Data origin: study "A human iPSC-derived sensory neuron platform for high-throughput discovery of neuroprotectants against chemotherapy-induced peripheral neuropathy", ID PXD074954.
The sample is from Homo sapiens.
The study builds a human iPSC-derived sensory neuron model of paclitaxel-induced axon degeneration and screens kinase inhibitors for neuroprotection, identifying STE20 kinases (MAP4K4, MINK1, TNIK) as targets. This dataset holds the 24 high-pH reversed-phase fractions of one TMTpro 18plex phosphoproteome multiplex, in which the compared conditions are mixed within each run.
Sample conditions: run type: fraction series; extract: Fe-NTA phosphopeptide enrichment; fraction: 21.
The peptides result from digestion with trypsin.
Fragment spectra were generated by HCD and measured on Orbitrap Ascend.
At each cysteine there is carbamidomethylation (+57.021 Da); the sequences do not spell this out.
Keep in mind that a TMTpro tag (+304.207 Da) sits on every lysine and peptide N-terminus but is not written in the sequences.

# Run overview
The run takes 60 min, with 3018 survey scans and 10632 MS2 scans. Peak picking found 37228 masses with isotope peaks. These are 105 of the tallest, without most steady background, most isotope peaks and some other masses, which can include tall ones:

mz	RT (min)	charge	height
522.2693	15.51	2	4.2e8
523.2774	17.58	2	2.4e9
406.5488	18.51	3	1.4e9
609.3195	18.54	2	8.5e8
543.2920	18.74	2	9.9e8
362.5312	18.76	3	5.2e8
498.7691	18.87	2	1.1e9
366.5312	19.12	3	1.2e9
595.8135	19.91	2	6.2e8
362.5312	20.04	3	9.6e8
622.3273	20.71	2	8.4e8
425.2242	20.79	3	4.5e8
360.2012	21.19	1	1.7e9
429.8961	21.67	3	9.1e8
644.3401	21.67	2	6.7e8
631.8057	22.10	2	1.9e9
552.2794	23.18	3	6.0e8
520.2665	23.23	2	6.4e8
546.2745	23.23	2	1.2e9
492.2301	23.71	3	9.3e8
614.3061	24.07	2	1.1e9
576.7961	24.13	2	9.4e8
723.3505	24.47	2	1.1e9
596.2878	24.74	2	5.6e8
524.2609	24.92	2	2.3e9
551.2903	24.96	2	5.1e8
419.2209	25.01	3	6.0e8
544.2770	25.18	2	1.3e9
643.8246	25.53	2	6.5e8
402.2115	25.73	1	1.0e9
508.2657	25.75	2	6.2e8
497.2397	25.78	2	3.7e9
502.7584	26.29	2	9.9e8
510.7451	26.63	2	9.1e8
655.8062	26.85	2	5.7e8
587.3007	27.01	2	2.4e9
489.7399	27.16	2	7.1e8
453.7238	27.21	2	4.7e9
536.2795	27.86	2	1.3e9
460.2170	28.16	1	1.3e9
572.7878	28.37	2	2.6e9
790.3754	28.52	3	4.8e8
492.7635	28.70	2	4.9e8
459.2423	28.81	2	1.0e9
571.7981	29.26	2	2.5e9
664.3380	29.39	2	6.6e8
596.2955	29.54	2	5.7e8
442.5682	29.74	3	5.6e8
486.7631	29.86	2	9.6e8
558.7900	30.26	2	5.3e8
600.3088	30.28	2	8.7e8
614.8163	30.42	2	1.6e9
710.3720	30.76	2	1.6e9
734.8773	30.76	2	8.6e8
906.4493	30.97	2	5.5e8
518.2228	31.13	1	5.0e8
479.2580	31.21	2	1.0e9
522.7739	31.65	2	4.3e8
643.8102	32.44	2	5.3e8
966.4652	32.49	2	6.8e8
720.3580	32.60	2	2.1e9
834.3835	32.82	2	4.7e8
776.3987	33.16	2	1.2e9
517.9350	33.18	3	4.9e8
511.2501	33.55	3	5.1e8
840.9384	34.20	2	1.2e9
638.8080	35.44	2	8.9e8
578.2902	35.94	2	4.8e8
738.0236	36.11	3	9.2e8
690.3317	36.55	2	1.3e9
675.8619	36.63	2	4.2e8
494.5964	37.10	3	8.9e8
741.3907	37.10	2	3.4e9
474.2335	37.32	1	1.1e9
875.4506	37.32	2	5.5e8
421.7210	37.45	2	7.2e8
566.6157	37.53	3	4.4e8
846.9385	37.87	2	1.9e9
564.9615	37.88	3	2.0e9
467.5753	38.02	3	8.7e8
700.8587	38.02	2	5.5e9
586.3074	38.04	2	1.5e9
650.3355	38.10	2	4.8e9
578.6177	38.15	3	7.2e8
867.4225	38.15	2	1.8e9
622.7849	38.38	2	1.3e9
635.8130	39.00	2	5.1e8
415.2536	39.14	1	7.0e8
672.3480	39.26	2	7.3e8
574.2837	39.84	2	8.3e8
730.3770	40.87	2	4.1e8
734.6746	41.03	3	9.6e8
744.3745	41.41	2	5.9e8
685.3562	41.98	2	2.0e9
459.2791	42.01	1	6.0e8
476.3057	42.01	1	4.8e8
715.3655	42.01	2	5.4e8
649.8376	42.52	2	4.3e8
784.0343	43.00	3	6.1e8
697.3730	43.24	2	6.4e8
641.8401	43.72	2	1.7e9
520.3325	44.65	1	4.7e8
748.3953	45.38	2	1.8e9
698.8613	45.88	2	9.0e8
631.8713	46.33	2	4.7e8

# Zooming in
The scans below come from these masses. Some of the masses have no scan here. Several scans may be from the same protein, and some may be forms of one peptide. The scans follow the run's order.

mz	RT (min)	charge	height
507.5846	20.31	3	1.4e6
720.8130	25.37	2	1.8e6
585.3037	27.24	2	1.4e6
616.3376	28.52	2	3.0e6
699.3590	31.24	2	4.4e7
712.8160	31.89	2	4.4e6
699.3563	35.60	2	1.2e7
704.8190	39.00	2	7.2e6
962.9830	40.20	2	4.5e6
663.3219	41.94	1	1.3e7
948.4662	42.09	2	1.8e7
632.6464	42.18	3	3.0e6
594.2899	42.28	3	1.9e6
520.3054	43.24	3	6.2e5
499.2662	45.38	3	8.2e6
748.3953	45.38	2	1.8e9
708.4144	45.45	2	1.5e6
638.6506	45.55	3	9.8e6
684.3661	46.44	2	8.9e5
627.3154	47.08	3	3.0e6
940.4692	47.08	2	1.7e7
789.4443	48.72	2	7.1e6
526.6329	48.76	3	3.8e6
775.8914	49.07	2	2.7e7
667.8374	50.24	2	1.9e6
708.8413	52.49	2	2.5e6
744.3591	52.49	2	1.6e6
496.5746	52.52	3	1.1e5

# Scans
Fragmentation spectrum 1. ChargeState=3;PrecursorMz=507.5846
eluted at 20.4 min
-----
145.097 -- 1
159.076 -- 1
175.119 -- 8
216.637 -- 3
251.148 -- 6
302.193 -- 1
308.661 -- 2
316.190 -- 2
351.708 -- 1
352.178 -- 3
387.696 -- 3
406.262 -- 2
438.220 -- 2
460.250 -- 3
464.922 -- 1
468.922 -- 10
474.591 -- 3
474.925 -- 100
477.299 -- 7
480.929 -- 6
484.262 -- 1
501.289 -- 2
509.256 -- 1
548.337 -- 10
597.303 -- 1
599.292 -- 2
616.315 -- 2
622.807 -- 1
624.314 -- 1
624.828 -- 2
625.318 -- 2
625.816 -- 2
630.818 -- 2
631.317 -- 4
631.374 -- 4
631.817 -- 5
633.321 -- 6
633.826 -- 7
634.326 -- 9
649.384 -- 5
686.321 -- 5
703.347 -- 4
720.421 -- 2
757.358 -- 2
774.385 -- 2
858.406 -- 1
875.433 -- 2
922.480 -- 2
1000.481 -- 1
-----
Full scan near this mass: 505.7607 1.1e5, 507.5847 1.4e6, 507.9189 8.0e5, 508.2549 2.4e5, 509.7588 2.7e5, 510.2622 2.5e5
Annotation: internal AS at 159.076; y(1) at 175.119; y(3)++ at 216.637; y(4)-H3PO4++ at 251.148; y(5)-H3PO4++ at 308.661; y(6)-H3PO4++ at 352.178; y(7)-H3PO4++ at 387.696; b(1) at 406.262; y(8)-H3PO4++ at 438.220; p-H3PO4+++ at 474.925; b(2) at 477.299; y(4)-H3PO4 at 501.289; y(10)-H3PO4++ at 509.256; b(3) at 548.337; y(5)-H3PO4 at 616.315; b(10)-H3PO4++ at 624.828; b(4)-H2O at 631.374; b(4) at 649.384; y(6)-H3PO4 at 703.347; b(5) at 720.421; y(7)-H3PO4 at 774.385; y(8)-H3PO4 at 875.433; b(7) at 922.480
Likeliest peptide: TAATASDS(ph)TRR (confidence 85%); TAATASDST(ph)RR (confidence 15%)
Too few site-determining ions to place the modification firmly.
Source protein: NEDD8-conjugating enzyme UBE2F (UBE2F, Q969M7)

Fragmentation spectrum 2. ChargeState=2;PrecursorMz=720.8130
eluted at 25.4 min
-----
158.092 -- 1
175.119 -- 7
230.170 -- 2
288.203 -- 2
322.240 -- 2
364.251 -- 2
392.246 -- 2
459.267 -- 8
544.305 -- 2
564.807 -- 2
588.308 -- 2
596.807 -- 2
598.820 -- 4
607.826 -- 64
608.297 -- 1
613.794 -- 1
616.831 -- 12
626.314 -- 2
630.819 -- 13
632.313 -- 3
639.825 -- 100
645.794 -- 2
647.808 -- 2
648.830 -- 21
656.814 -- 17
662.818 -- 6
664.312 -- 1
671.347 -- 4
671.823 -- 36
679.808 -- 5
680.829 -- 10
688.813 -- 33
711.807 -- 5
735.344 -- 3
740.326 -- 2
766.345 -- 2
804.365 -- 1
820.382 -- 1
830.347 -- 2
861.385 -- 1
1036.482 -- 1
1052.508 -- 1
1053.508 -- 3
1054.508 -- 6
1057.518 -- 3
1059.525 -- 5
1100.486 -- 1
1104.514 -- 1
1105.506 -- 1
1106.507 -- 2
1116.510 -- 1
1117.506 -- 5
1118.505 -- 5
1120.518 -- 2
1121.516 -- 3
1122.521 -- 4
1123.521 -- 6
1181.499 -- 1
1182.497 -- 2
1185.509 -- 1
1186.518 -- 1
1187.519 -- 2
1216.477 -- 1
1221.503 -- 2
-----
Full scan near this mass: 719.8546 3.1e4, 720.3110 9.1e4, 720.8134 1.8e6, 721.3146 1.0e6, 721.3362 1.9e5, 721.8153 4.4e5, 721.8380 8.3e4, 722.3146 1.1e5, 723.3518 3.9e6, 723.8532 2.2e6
Annotation: y(1)-NH3 at 158.092; y(1) at 175.119; y(2) at 288.203; a(1) at 364.251; b(1) at 392.246; y(4) at 459.267; y(5) at 588.308; b(3)-H3PO4 at 608.297; y(6)-CH4SO at 671.347; p-H3PO4++ at 671.823; p-CH4SO++ at 688.813; p-H2O++ at 711.807; y(6) at 735.344; y(7)-H3PO4 at 804.365
Likeliest peptide: SM(ox)S(ph)M(ox)EGNIR (confidence 95%)
Source protein: Partitioning defective 3 homolog B (PARD3B, Q8TEW8)

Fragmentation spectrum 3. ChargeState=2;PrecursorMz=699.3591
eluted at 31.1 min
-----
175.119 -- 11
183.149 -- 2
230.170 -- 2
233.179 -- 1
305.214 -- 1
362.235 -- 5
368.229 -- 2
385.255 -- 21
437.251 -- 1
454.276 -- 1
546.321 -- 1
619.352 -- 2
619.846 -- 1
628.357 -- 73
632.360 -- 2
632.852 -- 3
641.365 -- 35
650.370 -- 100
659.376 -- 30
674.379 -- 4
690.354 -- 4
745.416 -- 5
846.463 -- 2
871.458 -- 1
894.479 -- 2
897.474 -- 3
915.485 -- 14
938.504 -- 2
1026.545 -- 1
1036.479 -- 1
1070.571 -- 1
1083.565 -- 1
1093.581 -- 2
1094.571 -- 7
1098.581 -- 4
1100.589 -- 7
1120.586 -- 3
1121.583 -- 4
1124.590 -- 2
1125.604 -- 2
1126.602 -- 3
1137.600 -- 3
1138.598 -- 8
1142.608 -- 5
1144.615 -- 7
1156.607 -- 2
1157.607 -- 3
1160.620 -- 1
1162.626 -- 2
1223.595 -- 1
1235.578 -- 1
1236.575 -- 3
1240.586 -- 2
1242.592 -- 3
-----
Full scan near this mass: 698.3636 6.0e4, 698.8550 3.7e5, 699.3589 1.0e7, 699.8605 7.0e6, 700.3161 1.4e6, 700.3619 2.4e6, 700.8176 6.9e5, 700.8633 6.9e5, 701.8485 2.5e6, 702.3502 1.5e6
Annotation: y(1) at 175.119; intact tag at 305.214; b(1) at 362.235; y(3)-NH3 at 368.229; y(3) at 385.255; y(4)-H3PO4 at 454.276; b(3) at 546.321; p-H3PO4++ at 650.370; b(4) at 674.379; p-H2O++ at 690.354; b(5) at 745.416; b(6) at 846.463; b(7)-H3PO4 at 915.485; y(9)-H3PO4 at 938.504; y(9) at 1036.479; b(9) at 1223.595
Likeliest peptide: GPSQATS(ph)PIR (confidence 99%)
Source protein: [F-actin]-monooxygenase MICAL3 (MICAL3, Q7RTP6)

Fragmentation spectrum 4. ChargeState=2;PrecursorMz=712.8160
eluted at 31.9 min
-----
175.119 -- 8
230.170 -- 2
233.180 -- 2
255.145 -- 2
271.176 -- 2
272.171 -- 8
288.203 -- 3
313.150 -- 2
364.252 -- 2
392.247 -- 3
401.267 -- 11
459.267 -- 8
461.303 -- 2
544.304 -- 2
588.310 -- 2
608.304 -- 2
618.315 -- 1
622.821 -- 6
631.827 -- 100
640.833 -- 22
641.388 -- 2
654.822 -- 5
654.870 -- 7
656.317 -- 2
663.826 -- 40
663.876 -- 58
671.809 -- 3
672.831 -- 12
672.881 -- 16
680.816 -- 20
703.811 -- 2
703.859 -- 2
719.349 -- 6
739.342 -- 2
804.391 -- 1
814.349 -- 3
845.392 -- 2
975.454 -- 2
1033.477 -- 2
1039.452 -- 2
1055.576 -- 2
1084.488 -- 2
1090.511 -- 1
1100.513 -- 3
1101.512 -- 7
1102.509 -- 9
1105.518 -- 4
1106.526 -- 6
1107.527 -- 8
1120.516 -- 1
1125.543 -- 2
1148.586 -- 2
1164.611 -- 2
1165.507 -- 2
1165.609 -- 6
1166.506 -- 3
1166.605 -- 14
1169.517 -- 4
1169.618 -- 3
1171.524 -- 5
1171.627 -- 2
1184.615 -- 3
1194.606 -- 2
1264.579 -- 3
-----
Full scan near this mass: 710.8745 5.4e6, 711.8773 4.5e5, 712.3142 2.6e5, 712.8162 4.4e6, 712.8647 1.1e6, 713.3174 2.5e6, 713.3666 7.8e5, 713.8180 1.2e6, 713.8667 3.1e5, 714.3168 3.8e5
Relative to scan 2, the neutral mass is about 15.99 Da lighter. The peaks in common include scan 2's b(1), y(1), y(2), y(4) and y(5). Moved by the same mass: that scan's y(6) to 719.349.
Annotation: y(1) at 175.119; y(2)-NH3 at 271.176; y(2) at 288.203; a(1) at 364.252; b(1) at 392.247; y(4) at 459.267; y(5) at 588.310; b(3)-H3PO4 at 608.304; p-H3PO4++ at 663.826; p-CH4SO++ at 680.816; p-H2O++ at 703.811; y(6) at 719.349; b(4)-H3PO4 at 739.342; b(7)-H3PO4 at 1039.452
Likeliest peptide: SM(ox)S(ph)MEGNIR (confidence 95%)
Source protein: Partitioning defective 3 homolog B (PARD3B, Q8TEW8)

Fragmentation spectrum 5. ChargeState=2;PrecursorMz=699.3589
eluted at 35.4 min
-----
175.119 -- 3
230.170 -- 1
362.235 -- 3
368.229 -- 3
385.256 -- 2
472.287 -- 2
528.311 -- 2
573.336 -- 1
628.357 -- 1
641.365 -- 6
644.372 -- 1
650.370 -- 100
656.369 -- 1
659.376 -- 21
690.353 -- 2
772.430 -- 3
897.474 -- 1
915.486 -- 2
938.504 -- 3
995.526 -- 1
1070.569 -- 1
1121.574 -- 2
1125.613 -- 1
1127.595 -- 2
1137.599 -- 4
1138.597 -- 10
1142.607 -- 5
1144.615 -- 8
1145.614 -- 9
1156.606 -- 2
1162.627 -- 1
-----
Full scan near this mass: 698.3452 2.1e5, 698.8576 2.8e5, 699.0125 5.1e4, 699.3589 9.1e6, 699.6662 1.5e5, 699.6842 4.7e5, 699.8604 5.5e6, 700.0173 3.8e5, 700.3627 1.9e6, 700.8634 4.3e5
The same precursor as scan 3, but 4 min later. A modification may sit on another residue here, which would move the fragments between the two sites. Shared peaks include scan 3's b(1), y(1) and y(3).
Annotation: y(1) at 175.119; b(1) at 362.235; y(3)-NH3 at 368.229; y(3) at 385.256; y(4) at 472.287; b(3)-H3PO4 at 528.311; y(5) at 573.336; y(6) at 644.372; p-H3PO4++ at 650.370; b(4)-H3PO4 at 656.369; p-H2O++ at 690.353; y(7) at 772.430; b(7)-H3PO4 at 915.486; y(9)-H3PO4 at 938.504; b(9)-H3PO4 at 1125.613
Likeliest peptide: GPS(ph)QATSPIR (confidence 99%)
Source protein: [F-actin]-monooxygenase MICAL3 (MICAL3, Q7RTP6)

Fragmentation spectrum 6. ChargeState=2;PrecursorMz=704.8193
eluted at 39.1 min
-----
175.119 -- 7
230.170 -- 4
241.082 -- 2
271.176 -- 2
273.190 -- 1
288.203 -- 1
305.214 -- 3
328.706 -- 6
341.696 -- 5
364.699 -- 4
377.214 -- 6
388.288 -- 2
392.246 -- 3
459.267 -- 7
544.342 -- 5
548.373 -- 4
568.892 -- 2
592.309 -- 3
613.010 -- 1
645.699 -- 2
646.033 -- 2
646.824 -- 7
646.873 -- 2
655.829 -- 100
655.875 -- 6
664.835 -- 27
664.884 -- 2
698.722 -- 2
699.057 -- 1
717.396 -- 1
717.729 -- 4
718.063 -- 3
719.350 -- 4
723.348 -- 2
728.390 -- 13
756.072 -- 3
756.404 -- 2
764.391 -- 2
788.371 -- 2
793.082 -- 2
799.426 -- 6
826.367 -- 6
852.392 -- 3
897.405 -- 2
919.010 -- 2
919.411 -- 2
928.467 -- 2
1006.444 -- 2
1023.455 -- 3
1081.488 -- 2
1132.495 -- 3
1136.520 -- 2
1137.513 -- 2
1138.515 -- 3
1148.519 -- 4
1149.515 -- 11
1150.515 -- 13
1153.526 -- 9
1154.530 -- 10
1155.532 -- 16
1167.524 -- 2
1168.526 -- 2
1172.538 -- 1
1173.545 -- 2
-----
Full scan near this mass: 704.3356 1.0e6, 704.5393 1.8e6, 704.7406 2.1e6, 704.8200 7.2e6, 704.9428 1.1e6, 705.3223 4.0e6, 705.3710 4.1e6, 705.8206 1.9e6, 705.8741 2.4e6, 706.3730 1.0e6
Compared with scan 4, the neutral mass is about 15.99 Da lighter. Shared peaks include scan 4's b(1), y(1), y(2), y(4) and y(6).
Annotation: y(1) at 175.119; y(2)-NH3 at 271.176; y(2) at 288.203; intact tag at 305.214; b(1) at 392.246; y(4) at 459.267; b(3)-H3PO4 at 592.309; p-H3PO4++ at 655.829; y(6) at 719.350; b(4)-H3PO4 at 723.348; y(7)-H3PO4 at 788.371; b(5)-H3PO4 at 852.392; y(8)-H3PO4 at 919.411; b(7)-H3PO4 at 1023.455
Likeliest peptide: SMS(ph)MEGNIR (confidence 99%)
Source protein: Partitioning defective 3 homolog B (PARD3B, Q8TEW8)

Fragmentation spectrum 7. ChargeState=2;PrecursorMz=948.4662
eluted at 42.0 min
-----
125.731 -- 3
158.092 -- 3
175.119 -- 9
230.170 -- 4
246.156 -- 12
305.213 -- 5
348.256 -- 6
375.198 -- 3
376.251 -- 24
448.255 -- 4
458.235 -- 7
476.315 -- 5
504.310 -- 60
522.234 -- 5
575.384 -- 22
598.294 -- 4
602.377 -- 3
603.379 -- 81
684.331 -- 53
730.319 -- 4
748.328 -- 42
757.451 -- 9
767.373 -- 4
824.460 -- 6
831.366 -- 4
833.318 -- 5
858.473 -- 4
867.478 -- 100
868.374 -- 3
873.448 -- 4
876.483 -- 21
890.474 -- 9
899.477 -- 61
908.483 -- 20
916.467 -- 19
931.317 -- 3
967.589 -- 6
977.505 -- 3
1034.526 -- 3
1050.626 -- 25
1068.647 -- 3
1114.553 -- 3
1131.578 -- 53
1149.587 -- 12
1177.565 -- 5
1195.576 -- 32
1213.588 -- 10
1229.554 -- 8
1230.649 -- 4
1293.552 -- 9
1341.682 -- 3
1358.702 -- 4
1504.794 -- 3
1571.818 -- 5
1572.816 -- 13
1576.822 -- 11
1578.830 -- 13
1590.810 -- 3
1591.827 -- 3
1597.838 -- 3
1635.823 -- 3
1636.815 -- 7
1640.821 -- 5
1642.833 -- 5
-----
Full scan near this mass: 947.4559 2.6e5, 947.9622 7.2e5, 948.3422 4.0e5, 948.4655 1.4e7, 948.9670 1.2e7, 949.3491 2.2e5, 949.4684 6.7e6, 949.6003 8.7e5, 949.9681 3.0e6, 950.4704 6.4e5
Annotation: y(1)-NH3 at 158.092; y(1) at 175.119; y(2) at 246.156; intact tag at 305.213; a(1) at 348.256; y(3) at 375.198; b(1) at 376.251; y(4)-CH4SO at 458.235; a(2) at 476.315; b(2) at 504.310; y(4) at 522.234; a(3) at 575.384; y(11)-H3PO4++ at 598.294; b(3) at 603.379; y(6)-CH4SO at 684.331; y(6)-H2O at 730.319; y(6) at 748.328; b(5) at 757.451; y(7)-H3PO4 at 831.366; p-H3PO4++ at 899.477; p-CH4SO++ at 916.467; b(7) at 967.589; b(8)-H3PO4 at 1050.626; b(8)-NH3 at 1131.578; y(11)-H3PO4 at 1195.576; y(11)-CH4SO at 1229.554; y(11) at 1293.552
Likeliest peptide: AQVPGPLT(ph)PEM(ox)EAR (confidence 99%)
Source protein: tRNA endonuclease ANKZF1 (ANKZF1, Q9H8Y5)

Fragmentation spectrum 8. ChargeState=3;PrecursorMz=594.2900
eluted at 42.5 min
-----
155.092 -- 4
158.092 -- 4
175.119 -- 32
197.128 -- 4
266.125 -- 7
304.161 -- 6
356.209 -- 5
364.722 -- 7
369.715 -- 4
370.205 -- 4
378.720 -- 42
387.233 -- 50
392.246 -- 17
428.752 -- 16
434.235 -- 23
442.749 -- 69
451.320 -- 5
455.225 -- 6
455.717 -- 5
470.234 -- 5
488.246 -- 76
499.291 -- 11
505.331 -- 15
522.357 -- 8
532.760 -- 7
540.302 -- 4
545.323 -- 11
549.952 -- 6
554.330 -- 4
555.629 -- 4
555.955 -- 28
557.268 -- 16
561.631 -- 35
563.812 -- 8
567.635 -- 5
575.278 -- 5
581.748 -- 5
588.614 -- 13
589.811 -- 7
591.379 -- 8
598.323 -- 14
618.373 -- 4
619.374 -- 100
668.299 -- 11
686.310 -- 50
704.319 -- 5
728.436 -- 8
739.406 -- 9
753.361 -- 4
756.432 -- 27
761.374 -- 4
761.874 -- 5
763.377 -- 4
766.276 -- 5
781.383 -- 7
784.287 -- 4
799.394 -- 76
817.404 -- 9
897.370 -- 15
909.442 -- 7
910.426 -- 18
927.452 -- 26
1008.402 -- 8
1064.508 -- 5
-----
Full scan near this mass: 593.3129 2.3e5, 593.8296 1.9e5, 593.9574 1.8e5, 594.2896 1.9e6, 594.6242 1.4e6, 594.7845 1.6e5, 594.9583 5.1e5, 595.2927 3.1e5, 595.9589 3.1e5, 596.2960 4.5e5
Annotation: y(1)-NH3 at 158.092; y(1) at 175.119; internal HQ at 266.125; y(2) at 304.161; b(4)-H2O++ at 369.715; b(4)-NH3++ at 370.205; b(4)++ at 378.720; b(1) at 392.246; b(5)-NH3++ at 434.235; b(5)++ at 442.749; y(4)-H2O at 470.234; y(4) at 488.246; b(6)++ at 499.291; b(2) at 505.331; y(9)-H3PO4++ at 532.760; y(5)-H3PO4 at 557.268; p-H3PO4+++ at 561.631; b(7)++ at 563.812; y(9)++ at 581.748; p-NH3+++ at 588.614; a(3) at 591.379; b(8)-H3PO4++ at 598.323; b(3) at 619.374; y(6)-H3PO4 at 686.310; a(4) at 728.436; b(4)-NH3 at 739.406; b(4) at 756.432; y(6)-H2O at 766.276; y(6) at 784.287; y(7)-H3PO4 at 799.394; y(7) at 897.370; y(8)-H3PO4 at 927.452; y(8)-NH3 at 1008.402; y(9)-H3PO4 at 1064.508
Likeliest peptide: SINHQIES(ph)PSER (confidence 99%)
Source protein: LIM and calponin homology domains-containing protein 1 (LIMCH1, Q9UPQ0)

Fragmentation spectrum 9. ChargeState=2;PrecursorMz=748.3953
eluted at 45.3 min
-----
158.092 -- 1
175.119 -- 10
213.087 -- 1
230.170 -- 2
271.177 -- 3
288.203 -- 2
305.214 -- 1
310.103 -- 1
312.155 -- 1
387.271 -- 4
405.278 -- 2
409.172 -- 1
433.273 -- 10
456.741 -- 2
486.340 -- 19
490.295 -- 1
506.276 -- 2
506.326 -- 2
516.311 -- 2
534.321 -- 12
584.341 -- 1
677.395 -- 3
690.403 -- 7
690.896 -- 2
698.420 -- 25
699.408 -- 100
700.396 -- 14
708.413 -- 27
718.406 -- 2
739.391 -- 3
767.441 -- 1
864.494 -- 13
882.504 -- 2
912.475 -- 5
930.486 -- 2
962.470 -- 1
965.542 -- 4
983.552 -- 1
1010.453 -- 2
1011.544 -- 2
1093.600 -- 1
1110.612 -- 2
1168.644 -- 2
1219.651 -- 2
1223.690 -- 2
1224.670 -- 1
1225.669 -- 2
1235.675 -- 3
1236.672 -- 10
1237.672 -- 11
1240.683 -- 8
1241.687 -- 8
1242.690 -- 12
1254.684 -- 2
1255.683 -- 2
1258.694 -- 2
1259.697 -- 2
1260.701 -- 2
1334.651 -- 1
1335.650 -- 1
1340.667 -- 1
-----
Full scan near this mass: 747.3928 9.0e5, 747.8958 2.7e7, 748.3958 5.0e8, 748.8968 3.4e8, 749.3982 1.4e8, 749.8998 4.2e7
Annotation: y(1)-NH3 at 158.092; y(1) at 175.119; internal PD at 213.087; y(2)-NH3 at 271.177; y(2) at 288.203; intact tag at 305.214; internal PDV at 312.155; y(3) at 387.271; a(1) at 405.278; b(1) at 433.273; y(4) at 486.340; a(2) at 506.326; b(2)-H2O at 516.311; b(2) at 534.321; y(5)-NH3 at 584.341; y(6) at 698.420; p-H3PO4++ at 699.408; b(4)-H3PO4 at 700.396; p-H2O++ at 739.391; y(7)-H3PO4 at 767.441; y(8)-H3PO4 at 864.494; b(6)-H3PO4 at 912.475; y(8) at 962.470; y(9)-H3PO4 at 965.542; b(6) at 1010.453; b(7)-H3PO4 at 1011.544; b(8)-H3PO4 at 1110.612; b(9)-H3PO4 at 1223.690
Likeliest peptide: QTPS(ph)PDVVLR (confidence 99%)
Source protein: LIM and calponin homology domains-containing protein 1 (LIMCH1, Q9UPQ0)

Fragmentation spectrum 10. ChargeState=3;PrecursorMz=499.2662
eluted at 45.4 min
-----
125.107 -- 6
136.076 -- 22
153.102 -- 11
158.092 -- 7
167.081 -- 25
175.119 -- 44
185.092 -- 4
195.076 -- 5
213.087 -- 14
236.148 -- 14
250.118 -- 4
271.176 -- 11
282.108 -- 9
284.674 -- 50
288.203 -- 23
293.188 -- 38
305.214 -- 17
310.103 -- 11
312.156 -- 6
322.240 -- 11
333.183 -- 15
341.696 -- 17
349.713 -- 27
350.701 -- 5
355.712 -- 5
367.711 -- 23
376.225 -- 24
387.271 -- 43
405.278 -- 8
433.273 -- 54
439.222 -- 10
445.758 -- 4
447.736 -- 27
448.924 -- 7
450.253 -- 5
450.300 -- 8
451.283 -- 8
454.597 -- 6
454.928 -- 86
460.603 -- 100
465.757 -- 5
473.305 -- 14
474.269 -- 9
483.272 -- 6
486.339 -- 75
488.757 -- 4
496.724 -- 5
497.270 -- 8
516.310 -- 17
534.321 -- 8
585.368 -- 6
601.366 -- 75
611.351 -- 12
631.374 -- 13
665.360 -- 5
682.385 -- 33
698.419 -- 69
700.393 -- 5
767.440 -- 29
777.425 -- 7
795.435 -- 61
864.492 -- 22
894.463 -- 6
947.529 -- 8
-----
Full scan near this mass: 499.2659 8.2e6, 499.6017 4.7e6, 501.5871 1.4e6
The same neutral mass as scan 9, at another charge and at about the same time. The peaks in common include that scan's b(1), b(2), y(1), y(2), y(3), y(4) and y(6).
Annotation: y(1)-NH3 at 158.092; y(1) at 175.119; internal PD-CO at 185.092; internal PD at 213.087; y(2)-NH3 at 271.176; y(2) at 288.203; intact tag at 305.214; internal PDV at 312.156; y(6)++ at 349.713; y(3) at 387.271; a(1) at 405.278; b(1) at 433.273; y(9)-H3PO4++ at 483.272; y(4) at 486.339; b(2)-H2O at 516.310; b(2) at 534.321; y(5) at 601.366; b(3) at 631.374; y(6) at 698.419; b(4)-H3PO4 at 700.393; y(7)-H3PO4 at 767.440; y(8)-H3PO4 at 864.492
Likeliest peptide: QTPS(ph)PDVVLR (confidence 98%)
Source protein: LIM and calponin homology domains-containing protein 1 (LIMCH1, Q9UPQ0)

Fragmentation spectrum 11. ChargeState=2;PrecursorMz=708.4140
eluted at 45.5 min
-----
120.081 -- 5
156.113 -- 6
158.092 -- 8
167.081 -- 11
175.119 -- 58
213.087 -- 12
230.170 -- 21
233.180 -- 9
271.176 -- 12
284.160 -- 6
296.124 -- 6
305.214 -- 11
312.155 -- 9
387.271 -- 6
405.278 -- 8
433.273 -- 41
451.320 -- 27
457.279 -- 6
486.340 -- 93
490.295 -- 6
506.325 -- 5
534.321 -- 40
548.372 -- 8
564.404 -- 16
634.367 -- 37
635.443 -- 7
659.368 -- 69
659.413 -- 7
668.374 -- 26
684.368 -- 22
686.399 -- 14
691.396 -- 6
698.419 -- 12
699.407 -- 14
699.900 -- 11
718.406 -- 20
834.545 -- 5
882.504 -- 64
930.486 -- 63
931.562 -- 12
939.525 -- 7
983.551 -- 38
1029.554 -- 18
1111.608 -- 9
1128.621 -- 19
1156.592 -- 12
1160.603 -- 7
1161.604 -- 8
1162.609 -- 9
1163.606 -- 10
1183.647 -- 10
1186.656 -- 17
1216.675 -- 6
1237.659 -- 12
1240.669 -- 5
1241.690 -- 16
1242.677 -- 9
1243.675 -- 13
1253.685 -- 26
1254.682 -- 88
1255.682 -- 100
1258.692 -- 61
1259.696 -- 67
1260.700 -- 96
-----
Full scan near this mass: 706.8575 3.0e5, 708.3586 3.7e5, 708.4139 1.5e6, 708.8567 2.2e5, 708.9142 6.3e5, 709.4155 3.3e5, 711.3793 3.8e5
Relative to scan 9, this peptide measures about 79.96 Da lighter. Shared peaks include scan 9's b(1), b(2), y(1), y(3), y(4) and y(6). Shifted by that mass: that scan's b(6) to 930.486, y(8) to 882.504.
Annotation: y(1)-NH3 at 158.092; y(1) at 175.119; y(2)-NH3 at 271.176; intact tag at 305.214; internal PDV at 312.155; y(3) at 387.271; a(1) at 405.278; b(1) at 433.273; y(4) at 486.340; a(2) at 506.325; b(2) at 534.321; y(6) at 698.419; p-H2O++ at 699.407; p-NH3++ at 699.900; b(4) at 718.406; y(8) at 882.504; b(6) at 930.486; y(9) at 983.551; b(7) at 1029.554; b(8) at 1128.621
Likeliest peptide: QTPSPDVVLR (confidence 99%)
Source protein: LIM and calponin homology domains-containing protein 1 (LIMCH1, Q9UPQ0)

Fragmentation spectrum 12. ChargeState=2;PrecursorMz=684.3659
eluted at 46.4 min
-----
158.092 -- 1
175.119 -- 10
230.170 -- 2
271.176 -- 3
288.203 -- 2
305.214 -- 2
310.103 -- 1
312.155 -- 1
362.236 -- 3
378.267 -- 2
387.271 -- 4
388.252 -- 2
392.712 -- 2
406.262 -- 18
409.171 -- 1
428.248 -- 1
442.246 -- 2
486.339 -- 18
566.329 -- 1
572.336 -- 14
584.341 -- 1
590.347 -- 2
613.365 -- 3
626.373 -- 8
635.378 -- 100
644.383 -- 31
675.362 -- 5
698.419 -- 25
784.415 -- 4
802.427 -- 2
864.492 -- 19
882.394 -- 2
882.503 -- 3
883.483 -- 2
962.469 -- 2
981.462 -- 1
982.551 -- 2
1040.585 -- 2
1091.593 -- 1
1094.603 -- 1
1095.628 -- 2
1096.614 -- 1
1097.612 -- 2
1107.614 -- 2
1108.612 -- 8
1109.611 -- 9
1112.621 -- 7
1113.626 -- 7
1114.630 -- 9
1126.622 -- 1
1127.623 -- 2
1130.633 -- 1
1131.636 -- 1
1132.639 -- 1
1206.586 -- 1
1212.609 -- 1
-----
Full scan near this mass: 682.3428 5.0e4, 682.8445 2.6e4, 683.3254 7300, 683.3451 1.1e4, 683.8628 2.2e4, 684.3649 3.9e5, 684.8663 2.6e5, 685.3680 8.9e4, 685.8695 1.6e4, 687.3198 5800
Compared with scan 9, the neutral mass is about 128.06 Da lighter. The peaks in common include scan 9's y(1), y(2), y(3), y(4), y(6) and y(8). Moved by the same mass: scan 9's b(2) to 406.262 (b(1) here), b(6) to 882.394 (b(5) here).
Annotation: y(1)-NH3 at 158.092; y(1) at 175.119; y(2)-NH3 at 271.176; y(2) at 288.203; intact tag at 305.214; internal PDV at 312.155; a(1) at 378.267; y(3) at 387.271; b(1) at 406.262; y(4) at 486.339; b(3)-H3PO4 at 572.336; y(5)-NH3 at 584.341; p-H3PO4++ at 635.378; p-H2O++ at 675.362; y(6) at 698.419; b(5)-H3PO4 at 784.415; y(8)-H3PO4 at 864.492; b(5) at 882.394; b(6)-H3PO4 at 883.483; y(8) at 962.469; b(6) at 981.462; b(7)-H3PO4 at 982.551; b(8)-H3PO4 at 1095.628
Likeliest peptide: TPS(ph)PDVVLR (confidence 99%)
Source protein: LIM and calponin homology domains-containing protein 1 (LIMCH1, Q9UPQ0)

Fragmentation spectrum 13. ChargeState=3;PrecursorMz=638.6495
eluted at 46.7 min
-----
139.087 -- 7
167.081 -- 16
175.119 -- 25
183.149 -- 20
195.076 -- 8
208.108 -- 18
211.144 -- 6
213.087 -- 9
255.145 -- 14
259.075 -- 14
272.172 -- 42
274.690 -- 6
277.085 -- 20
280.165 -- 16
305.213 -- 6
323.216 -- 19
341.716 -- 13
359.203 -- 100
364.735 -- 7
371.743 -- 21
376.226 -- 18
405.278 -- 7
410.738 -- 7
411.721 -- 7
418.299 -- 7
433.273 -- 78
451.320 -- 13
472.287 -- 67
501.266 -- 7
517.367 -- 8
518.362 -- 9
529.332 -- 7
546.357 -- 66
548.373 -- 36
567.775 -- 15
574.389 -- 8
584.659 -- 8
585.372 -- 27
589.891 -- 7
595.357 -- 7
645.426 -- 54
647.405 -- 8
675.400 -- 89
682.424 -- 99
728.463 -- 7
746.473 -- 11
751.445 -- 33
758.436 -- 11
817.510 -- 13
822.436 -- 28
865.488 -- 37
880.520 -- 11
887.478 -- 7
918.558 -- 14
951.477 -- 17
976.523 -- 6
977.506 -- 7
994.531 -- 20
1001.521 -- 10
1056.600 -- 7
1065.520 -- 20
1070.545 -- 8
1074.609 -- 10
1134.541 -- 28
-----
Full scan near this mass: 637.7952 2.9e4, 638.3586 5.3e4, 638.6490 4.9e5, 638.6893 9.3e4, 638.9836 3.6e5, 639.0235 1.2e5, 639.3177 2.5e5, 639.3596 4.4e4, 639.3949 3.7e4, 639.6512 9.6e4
Annotation: y(1) at 175.119; internal PL-CO at 183.149; internal PL at 211.144; y(2)-NH3 at 255.145; internal EM(ox)-H2O at 259.075; y(2) at 272.172; internal EM(ox) at 277.085; intact tag at 305.213; y(6)++ at 341.716; y(3) at 359.203; y(7)-H3PO4++ at 376.226; a(1) at 405.278; b(1) at 433.273; y(4) at 472.287; a(2) at 518.362; b(2)-NH3 at 529.332; b(2) at 546.357; y(5) at 585.372; a(3) at 647.405; b(3) at 675.400; y(6) at 682.424; y(7)-H3PO4 at 751.445; b(4)-CH4SO at 758.436; b(4) at 822.436; y(8)-H3PO4 at 865.488; b(5)-CH4SO at 887.478; b(5) at 951.477; y(9)-H3PO4 at 994.531; b(6)-CH4SO at 1001.521; b(6) at 1065.520; b(7)-H3PO4 at 1134.541
Likeliest peptide: QLEM(ox)ENS(ph)PLLSPR (confidence 99%)
Source protein: Band 4.1-like protein 5 (EPB41L5, Q9HCM4)

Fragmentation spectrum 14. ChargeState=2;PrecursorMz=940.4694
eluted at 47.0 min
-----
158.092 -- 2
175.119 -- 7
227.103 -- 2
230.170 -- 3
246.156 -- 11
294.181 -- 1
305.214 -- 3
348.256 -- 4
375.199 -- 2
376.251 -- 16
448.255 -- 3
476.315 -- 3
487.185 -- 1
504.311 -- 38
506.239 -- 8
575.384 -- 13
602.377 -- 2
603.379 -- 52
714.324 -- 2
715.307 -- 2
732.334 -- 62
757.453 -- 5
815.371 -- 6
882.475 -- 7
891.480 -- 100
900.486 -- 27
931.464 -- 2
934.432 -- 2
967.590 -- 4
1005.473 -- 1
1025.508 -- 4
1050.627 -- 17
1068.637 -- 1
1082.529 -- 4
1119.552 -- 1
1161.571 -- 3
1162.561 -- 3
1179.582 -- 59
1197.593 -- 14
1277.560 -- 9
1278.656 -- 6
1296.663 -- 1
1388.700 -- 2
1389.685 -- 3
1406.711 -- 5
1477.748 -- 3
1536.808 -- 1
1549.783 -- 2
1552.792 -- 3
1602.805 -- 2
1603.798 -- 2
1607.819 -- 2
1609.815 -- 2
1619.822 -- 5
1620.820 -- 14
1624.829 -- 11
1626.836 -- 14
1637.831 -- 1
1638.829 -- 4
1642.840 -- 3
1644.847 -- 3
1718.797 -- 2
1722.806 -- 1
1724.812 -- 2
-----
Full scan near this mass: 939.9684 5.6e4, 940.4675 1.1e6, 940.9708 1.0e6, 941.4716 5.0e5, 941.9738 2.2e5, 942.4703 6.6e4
Compared with scan 7, the neutral mass is about 15.99 Da lighter. The peaks in common include scan 7's b(1), b(2), b(3), b(5), b(7), y(1), y(2) and y(3). Moved by the same mass: scan 7's y(4) to 506.239, y(6) to 732.334, y(11) to 1277.560.
Annotation: y(1)-NH3 at 158.092; y(1) at 175.119; internal PE at 227.103; y(2) at 246.156; intact tag at 305.214; a(1) at 348.256; y(3) at 375.199; b(1) at 376.251; a(2) at 476.315; internal PEME at 487.185; b(2) at 504.311; y(4) at 506.239; a(3) at 575.384; b(3) at 603.379; y(6)-H2O at 714.324; y(6)-NH3 at 715.307; y(6) at 732.334; b(5) at 757.453; y(7)-H3PO4 at 815.371; p-H3PO4++ at 891.480; p-H2O++ at 931.464; b(7) at 967.590; y(9)-H3PO4 at 1025.508; b(8)-H3PO4 at 1050.627; y(10)-H3PO4 at 1082.529; y(11)-H3PO4 at 1179.582; y(11) at 1277.560; y(12)-H3PO4 at 1278.656; y(13)-H3PO4 at 1406.711; b(12)-H3PO4 at 1536.808
Likeliest peptide: AQVPGPLT(ph)PEMEAR (confidence 99%)
Source protein: tRNA endonuclease ANKZF1 (ANKZF1, Q9H8Y5)

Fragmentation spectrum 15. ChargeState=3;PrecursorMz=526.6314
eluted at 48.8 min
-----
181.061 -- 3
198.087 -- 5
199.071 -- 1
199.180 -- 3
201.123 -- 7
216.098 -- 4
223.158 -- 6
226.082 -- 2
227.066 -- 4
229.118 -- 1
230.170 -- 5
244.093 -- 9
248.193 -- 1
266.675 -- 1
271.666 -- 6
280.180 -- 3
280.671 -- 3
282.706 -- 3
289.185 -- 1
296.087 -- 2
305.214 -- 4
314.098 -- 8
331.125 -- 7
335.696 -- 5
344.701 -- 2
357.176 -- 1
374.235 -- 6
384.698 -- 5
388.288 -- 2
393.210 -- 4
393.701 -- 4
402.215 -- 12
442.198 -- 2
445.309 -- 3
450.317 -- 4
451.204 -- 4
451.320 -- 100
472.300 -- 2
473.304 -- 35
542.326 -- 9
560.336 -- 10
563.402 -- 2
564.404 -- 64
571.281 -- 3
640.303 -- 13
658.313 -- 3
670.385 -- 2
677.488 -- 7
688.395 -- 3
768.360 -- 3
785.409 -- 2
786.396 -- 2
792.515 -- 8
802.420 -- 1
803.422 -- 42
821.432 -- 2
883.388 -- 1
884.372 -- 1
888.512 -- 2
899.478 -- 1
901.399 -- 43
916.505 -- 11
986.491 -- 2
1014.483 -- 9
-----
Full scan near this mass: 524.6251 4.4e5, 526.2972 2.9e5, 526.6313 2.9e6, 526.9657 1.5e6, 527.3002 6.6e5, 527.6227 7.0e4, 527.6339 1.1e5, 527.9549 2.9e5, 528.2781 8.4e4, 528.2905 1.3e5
Annotation: internal SQ-H2O at 198.087; internal DL-CO at 201.123; internal SQ at 216.098; internal DL at 229.118; internal QD at 244.093; y(2)++ at 282.706; intact tag at 305.214; internal SQD at 331.125; internal QDL at 357.176; y(1) at 451.320; b(2)-H3PO4 at 473.304; b(3)-H3PO4 at 560.336; y(2) at 564.404; b(2) at 571.281; b(3)-H2O at 640.303; b(3) at 658.313; y(3) at 677.488; b(4)-H3PO4 at 688.395; b(4)-H2O at 768.360; y(4) at 792.515; b(5)-H3PO4 at 803.422; b(5)-H2O at 883.388; b(5)-NH3 at 884.372; b(5) at 901.399; b(6)-H3PO4 at 916.505; a(6) at 986.491; b(6) at 1014.483
Likeliest peptide: S(ph)VSQDLIK (confidence 99%)
Source protein: LIM and calponin homology domains-containing protein 1 (LIMCH1, Q9UPQ0)

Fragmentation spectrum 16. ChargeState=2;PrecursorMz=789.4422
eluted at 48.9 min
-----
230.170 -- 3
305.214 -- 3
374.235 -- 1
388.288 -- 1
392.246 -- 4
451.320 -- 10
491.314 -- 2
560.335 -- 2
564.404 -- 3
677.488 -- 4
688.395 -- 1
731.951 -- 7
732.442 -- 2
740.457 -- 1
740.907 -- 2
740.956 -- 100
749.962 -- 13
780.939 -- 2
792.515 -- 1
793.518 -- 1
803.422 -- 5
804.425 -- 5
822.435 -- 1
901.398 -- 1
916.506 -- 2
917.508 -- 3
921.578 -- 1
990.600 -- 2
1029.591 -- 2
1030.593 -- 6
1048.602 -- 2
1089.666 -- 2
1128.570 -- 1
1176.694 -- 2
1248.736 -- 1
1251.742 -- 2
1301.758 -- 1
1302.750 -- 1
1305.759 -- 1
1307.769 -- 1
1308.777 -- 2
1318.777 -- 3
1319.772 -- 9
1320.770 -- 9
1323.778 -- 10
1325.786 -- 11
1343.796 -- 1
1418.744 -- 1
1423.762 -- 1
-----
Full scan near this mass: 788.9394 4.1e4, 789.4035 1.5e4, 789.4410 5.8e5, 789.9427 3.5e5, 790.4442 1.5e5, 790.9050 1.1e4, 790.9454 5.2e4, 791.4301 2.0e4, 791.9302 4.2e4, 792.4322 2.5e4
The same neutral mass as scan 15, at another charge and at about the same time. A modification may sit on another residue here, which would move the fragments between the two sites. The peaks in common include scan 15's b(5), y(1), y(2), y(3) and y(4).
Annotation: intact tag at 305.214; b(1) at 392.246; y(1) at 451.320; b(2) at 491.314; b(3)-H3PO4 at 560.335; y(2) at 564.404; y(3) at 677.488; b(4)-H3PO4 at 688.395; p-H3PO4++ at 740.457; y(4) at 792.515; b(5)-H3PO4 at 803.422; b(5)-H3PO4 iso1 at 804.425; b(5) at 901.398; b(6)-H3PO4 at 916.506; b(7)-H3PO4 at 1029.591
Likeliest peptide: SVS(ph)QDLIK (confidence 99%)
Source protein: LIM and calponin homology domains-containing protein 1 (LIMCH1, Q9UPQ0)

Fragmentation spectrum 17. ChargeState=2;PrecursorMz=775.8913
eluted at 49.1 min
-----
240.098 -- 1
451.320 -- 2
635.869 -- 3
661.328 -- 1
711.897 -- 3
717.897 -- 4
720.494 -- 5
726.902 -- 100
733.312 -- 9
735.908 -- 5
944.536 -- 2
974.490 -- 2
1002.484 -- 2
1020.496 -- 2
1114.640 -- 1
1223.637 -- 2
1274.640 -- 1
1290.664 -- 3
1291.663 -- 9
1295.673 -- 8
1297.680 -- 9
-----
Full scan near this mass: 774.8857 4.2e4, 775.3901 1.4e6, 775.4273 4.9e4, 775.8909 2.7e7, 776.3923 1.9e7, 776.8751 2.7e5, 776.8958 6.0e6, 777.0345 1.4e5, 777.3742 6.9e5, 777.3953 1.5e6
Annotation: nothing assigned
Likeliest peptide: no peptide assigned

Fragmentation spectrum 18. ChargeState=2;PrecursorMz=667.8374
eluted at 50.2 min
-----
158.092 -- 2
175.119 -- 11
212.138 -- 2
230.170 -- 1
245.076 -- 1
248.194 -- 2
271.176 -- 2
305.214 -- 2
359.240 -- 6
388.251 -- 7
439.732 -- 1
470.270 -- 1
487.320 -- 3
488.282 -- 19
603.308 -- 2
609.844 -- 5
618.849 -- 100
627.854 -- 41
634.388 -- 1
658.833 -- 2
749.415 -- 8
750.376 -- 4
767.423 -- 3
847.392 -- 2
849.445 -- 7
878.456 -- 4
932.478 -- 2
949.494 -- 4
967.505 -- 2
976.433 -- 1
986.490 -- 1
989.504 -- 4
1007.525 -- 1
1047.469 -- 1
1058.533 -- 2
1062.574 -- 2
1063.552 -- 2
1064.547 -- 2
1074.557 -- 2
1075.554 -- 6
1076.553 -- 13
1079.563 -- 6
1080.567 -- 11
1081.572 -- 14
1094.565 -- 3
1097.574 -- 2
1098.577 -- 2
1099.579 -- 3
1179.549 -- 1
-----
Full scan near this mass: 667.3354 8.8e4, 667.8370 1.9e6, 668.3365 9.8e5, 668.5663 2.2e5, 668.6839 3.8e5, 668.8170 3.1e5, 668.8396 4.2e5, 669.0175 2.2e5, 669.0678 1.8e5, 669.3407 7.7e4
Annotation: y(1)-NH3 at 158.092; y(1) at 175.119; internal DE at 245.076; y(2)-NH3 at 271.176; intact tag at 305.214; y(3) at 359.240; y(4)-H2O at 470.270; b(2)-H3PO4 at 487.320; y(4) at 488.282; y(5) at 603.308; p-H3PO4++ at 618.849; b(3)-H3PO4 at 634.388; p-H2O++ at 658.833; b(4)-H3PO4 at 749.415; y(6) at 750.376; b(4) at 847.392; y(7) at 849.445; b(5)-H3PO4 at 878.456; b(6)-H3PO4 at 949.494; b(5) at 976.433; b(6) at 1047.469; b(7)-H3PO4 at 1062.574
Likeliest peptide: T(ph)VFDEAIR (confidence 99%)
Source protein: Ras-related C3 botulinum toxin substrate 1 (RAC1, P63000) (or a close relative)

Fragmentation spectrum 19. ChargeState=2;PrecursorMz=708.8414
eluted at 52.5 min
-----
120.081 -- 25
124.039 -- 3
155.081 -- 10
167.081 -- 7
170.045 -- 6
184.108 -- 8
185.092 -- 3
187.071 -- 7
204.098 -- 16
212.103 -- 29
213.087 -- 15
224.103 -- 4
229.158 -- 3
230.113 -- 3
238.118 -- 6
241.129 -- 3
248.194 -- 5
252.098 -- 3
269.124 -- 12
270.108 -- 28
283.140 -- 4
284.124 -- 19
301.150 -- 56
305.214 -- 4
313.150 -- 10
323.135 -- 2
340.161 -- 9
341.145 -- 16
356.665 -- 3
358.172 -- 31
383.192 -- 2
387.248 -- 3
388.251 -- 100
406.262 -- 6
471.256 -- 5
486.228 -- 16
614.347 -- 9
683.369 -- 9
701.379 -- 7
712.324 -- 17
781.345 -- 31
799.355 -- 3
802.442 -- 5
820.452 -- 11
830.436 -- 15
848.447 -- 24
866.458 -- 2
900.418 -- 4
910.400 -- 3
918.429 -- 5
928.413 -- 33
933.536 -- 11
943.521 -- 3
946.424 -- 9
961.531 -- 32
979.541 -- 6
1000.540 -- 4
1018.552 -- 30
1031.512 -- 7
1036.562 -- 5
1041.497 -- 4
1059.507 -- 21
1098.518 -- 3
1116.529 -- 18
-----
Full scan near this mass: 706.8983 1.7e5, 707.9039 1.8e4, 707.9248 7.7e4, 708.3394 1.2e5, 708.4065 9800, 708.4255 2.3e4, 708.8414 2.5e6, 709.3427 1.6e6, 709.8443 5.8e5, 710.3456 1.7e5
Annotation: immonium F at 120.081; internal GP at 155.081; internal PN-CO at 184.108; y(2)-NH3 at 187.071; y(2) at 204.098; internal PN at 212.103; internal GPN at 269.124; y(3)-H2O at 283.140; y(3)-NH3 at 284.124; y(3) at 301.150; intact tag at 305.214; y(4)-H2O at 340.161; y(4)-NH3 at 341.145; y(4) at 358.172; y(5) at 471.256; b(1) at 486.228; b(3)-H3PO4 at 614.347; b(4)-H3PO4 at 701.379; b(3) at 712.324; b(4)-H2O at 781.345; b(4) at 799.355; b(5)-H3PO4 at 848.447; a(5) at 918.429; b(5)-H2O at 928.413; b(5) at 946.424; b(6)-H3PO4 at 961.531; b(7)-H3PO4 at 1018.552; a(6) at 1031.512; b(6)-H2O at 1041.497; b(6) at 1059.507; b(7)-H2O at 1098.518; b(7) at 1116.529
Likeliest peptide: T(ph)PESFLGPNA (confidence 99%)
Source protein: Epsin-1 (EPN1, Q9Y6I3) (or a close relative)

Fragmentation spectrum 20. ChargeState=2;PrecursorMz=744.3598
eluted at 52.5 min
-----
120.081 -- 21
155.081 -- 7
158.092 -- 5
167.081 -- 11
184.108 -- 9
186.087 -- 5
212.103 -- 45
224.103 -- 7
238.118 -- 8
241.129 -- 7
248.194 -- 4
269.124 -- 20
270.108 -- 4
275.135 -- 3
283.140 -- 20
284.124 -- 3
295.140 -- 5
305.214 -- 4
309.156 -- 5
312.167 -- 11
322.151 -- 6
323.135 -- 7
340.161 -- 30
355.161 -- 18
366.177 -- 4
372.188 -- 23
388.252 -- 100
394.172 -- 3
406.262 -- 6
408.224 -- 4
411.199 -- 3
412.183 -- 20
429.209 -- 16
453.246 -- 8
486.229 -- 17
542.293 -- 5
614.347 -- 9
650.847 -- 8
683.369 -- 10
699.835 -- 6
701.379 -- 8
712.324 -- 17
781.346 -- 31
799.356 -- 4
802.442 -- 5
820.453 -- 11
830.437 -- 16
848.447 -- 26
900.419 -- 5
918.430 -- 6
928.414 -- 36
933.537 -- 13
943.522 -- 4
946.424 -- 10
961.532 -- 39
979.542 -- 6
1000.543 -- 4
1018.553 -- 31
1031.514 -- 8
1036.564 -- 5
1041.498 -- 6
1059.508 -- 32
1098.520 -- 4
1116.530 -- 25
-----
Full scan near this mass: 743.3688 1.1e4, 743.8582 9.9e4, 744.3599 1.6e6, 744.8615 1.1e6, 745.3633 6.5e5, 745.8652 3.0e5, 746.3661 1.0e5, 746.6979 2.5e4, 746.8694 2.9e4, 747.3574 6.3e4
Relative to scan 19, this peptide measures about 71.04 Da heavier. The two peak together, so the shorter may have broken off the longer in the ion source. Recurring here: that scan's b(1), b(3), b(4), b(5), b(6) and b(7). Shifted by that mass: scan 19's y(2) to 275.135 (y(3) here), y(3) to 372.188 (y(4) here), y(4) to 429.209 (y(5) here), y(5) to 542.293 (y(6) here).
Annotation: immonium F at 120.081; internal GP at 155.081; internal NA-CO at 158.092; internal PN-CO at 184.108; internal NA at 186.087; internal PN at 212.103; internal GPN at 269.124; y(3) at 275.135; internal PNA at 283.140; intact tag at 305.214; internal GPNA at 340.161; y(4)-NH3 at 355.161; y(4) at 372.188; y(5)-NH3 at 412.183; y(5) at 429.209; b(1) at 486.229; y(6) at 542.293; b(3)-H3PO4 at 614.347; b(4)-H3PO4 at 701.379; b(3) at 712.324; b(4)-H2O at 781.346; b(4) at 799.356; b(5)-H3PO4 at 848.447; a(5) at 918.430; b(5)-H2O at 928.414; b(5) at 946.424; b(6)-H3PO4 at 961.532; b(7)-H3PO4 at 1018.553; a(6) at 1031.514; b(6)-H2O at 1041.498; b(6) at 1059.508; b(7)-H2O at 1098.520; b(7) at 1116.530
Likeliest peptide: T(ph)PESFLGPNAA (confidence 99%)
Source protein: Epsin-1 (EPN1, Q9Y6I3) (or a close relative)

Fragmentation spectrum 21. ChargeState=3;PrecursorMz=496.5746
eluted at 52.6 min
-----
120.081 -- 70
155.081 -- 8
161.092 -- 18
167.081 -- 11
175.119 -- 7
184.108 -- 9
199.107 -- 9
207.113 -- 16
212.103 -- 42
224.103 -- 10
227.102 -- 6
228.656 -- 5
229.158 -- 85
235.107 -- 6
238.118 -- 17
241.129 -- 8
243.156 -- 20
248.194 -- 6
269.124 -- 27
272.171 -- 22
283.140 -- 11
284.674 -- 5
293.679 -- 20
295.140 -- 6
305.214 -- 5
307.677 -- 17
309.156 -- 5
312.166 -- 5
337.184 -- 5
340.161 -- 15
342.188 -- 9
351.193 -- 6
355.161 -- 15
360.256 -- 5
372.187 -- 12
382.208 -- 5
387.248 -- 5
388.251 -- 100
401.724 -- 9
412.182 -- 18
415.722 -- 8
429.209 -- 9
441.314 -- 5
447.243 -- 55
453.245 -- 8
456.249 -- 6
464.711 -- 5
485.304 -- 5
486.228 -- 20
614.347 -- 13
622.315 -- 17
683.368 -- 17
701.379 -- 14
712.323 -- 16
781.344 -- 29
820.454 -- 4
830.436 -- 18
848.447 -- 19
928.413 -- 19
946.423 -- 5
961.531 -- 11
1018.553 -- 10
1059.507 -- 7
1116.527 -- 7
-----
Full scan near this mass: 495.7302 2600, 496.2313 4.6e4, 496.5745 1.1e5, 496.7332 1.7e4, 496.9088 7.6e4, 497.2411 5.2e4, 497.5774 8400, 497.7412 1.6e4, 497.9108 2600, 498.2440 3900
Same neutral mass as scan 20, in a different charge state and at about the same time. Shared peaks include that scan's b(1), b(3), b(5), b(6), b(7), y(4) and y(5).
Annotation: immonium F at 120.081; y(2) at 161.092; internal GPN at 269.124; internal PNA at 283.140; intact tag at 305.214; internal GPNA at 340.161; y(4)-NH3 at 355.161; y(4) at 372.187; internal LGPN at 382.208; y(5)-NH3 at 412.182; y(5) at 429.209; b(2)-H3PO4 at 485.304; b(1) at 486.228; b(3)-H3PO4 at 614.347; b(4)-H3PO4 at 701.379; b(3) at 712.323; b(4)-H2O at 781.344; b(5)-H3PO4 at 848.447; b(5)-H2O at 928.413; b(5) at 946.423; b(6)-H3PO4 at 961.531; b(7)-H3PO4 at 1018.553; b(6) at 1059.507; b(7) at 1116.527
Likeliest peptide: T(ph)PESFLGPNAA (confidence 99%)
Source protein: Epsin-1 (EPN1, Q9Y6I3) (or a close relative)

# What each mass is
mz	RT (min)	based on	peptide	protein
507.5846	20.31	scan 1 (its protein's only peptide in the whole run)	TAATASDS(ph)TRR (site uncertain)	UBE2F (rests on one peptide)
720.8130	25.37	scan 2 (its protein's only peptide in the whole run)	SM(ox)S(ph)M(ox)EGNIR	PARD3B (rests on one peptide)
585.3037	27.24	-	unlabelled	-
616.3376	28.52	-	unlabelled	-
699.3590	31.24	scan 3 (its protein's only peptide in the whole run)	GPSQATS(ph)PIR	MICAL3 (rests on one peptide)
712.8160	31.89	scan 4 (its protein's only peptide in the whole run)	SM(ox)S(ph)MEGNIR	PARD3B (rests on one peptide)
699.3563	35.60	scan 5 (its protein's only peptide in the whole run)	GPS(ph)QATSPIR	MICAL3 (rests on one peptide)
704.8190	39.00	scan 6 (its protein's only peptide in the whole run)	SMS(ph)MEGNIR	PARD3B (rests on one peptide)
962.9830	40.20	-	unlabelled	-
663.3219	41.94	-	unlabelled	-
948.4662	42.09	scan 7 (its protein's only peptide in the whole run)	AQVPGPLT(ph)PEM(ox)EAR	ANKZF1 (rests on one peptide)
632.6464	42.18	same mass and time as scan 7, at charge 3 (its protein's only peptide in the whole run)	AQVPGPLT(ph)PEM(ox)EAR	ANKZF1 (rests on one peptide)
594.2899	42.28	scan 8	SINHQIES(ph)PSER	LIMCH1
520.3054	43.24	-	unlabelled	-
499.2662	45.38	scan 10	QTPS(ph)PDVVLR	LIMCH1
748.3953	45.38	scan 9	QTPS(ph)PDVVLR	LIMCH1
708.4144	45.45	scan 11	QTPSPDVVLR	LIMCH1
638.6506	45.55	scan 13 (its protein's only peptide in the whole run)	QLEM(ox)ENS(ph)PLLSPR	EPB41L5 (rests on one peptide)
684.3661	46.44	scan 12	TPS(ph)PDVVLR	LIMCH1
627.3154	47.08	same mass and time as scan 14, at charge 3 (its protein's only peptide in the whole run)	AQVPGPLT(ph)PEMEAR	ANKZF1 (rests on one peptide)
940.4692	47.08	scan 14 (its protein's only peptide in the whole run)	AQVPGPLT(ph)PEMEAR	ANKZF1 (rests on one peptide)
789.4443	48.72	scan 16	SVS(ph)QDLIK	LIMCH1
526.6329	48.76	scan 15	S(ph)VSQDLIK	LIMCH1
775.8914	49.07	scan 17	unlabelled	-
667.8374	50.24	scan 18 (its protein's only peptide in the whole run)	T(ph)VFDEAIR	RAC1 (or a close relative) (rests on one peptide)
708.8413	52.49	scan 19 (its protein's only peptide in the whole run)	T(ph)PESFLGPNA	EPN1 (or a close relative) (rests on one peptide)
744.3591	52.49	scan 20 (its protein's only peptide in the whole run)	T(ph)PESFLGPNAA	EPN1 (or a close relative) (rests on one peptide)
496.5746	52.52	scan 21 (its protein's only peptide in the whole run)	T(ph)PESFLGPNAA	EPN1 (or a close relative) (rests on one peptide)

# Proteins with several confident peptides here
- Scans 8, 9, 10, 11, 12, 15 and 16: 4 peptides of LIM and calponin homology domains-containing protein 1 (LIMCH1, Q9UPQ0). These scans cover residues 214-223, 377-384 and 966-977 of its 1083 residues.
- Scans 19, 20 and 21: 2 peptides of Epsin-1 (EPN1, Q9Y6I3). These scans cover residues 470-480 of its 576 residues. Each could also come from a close relative.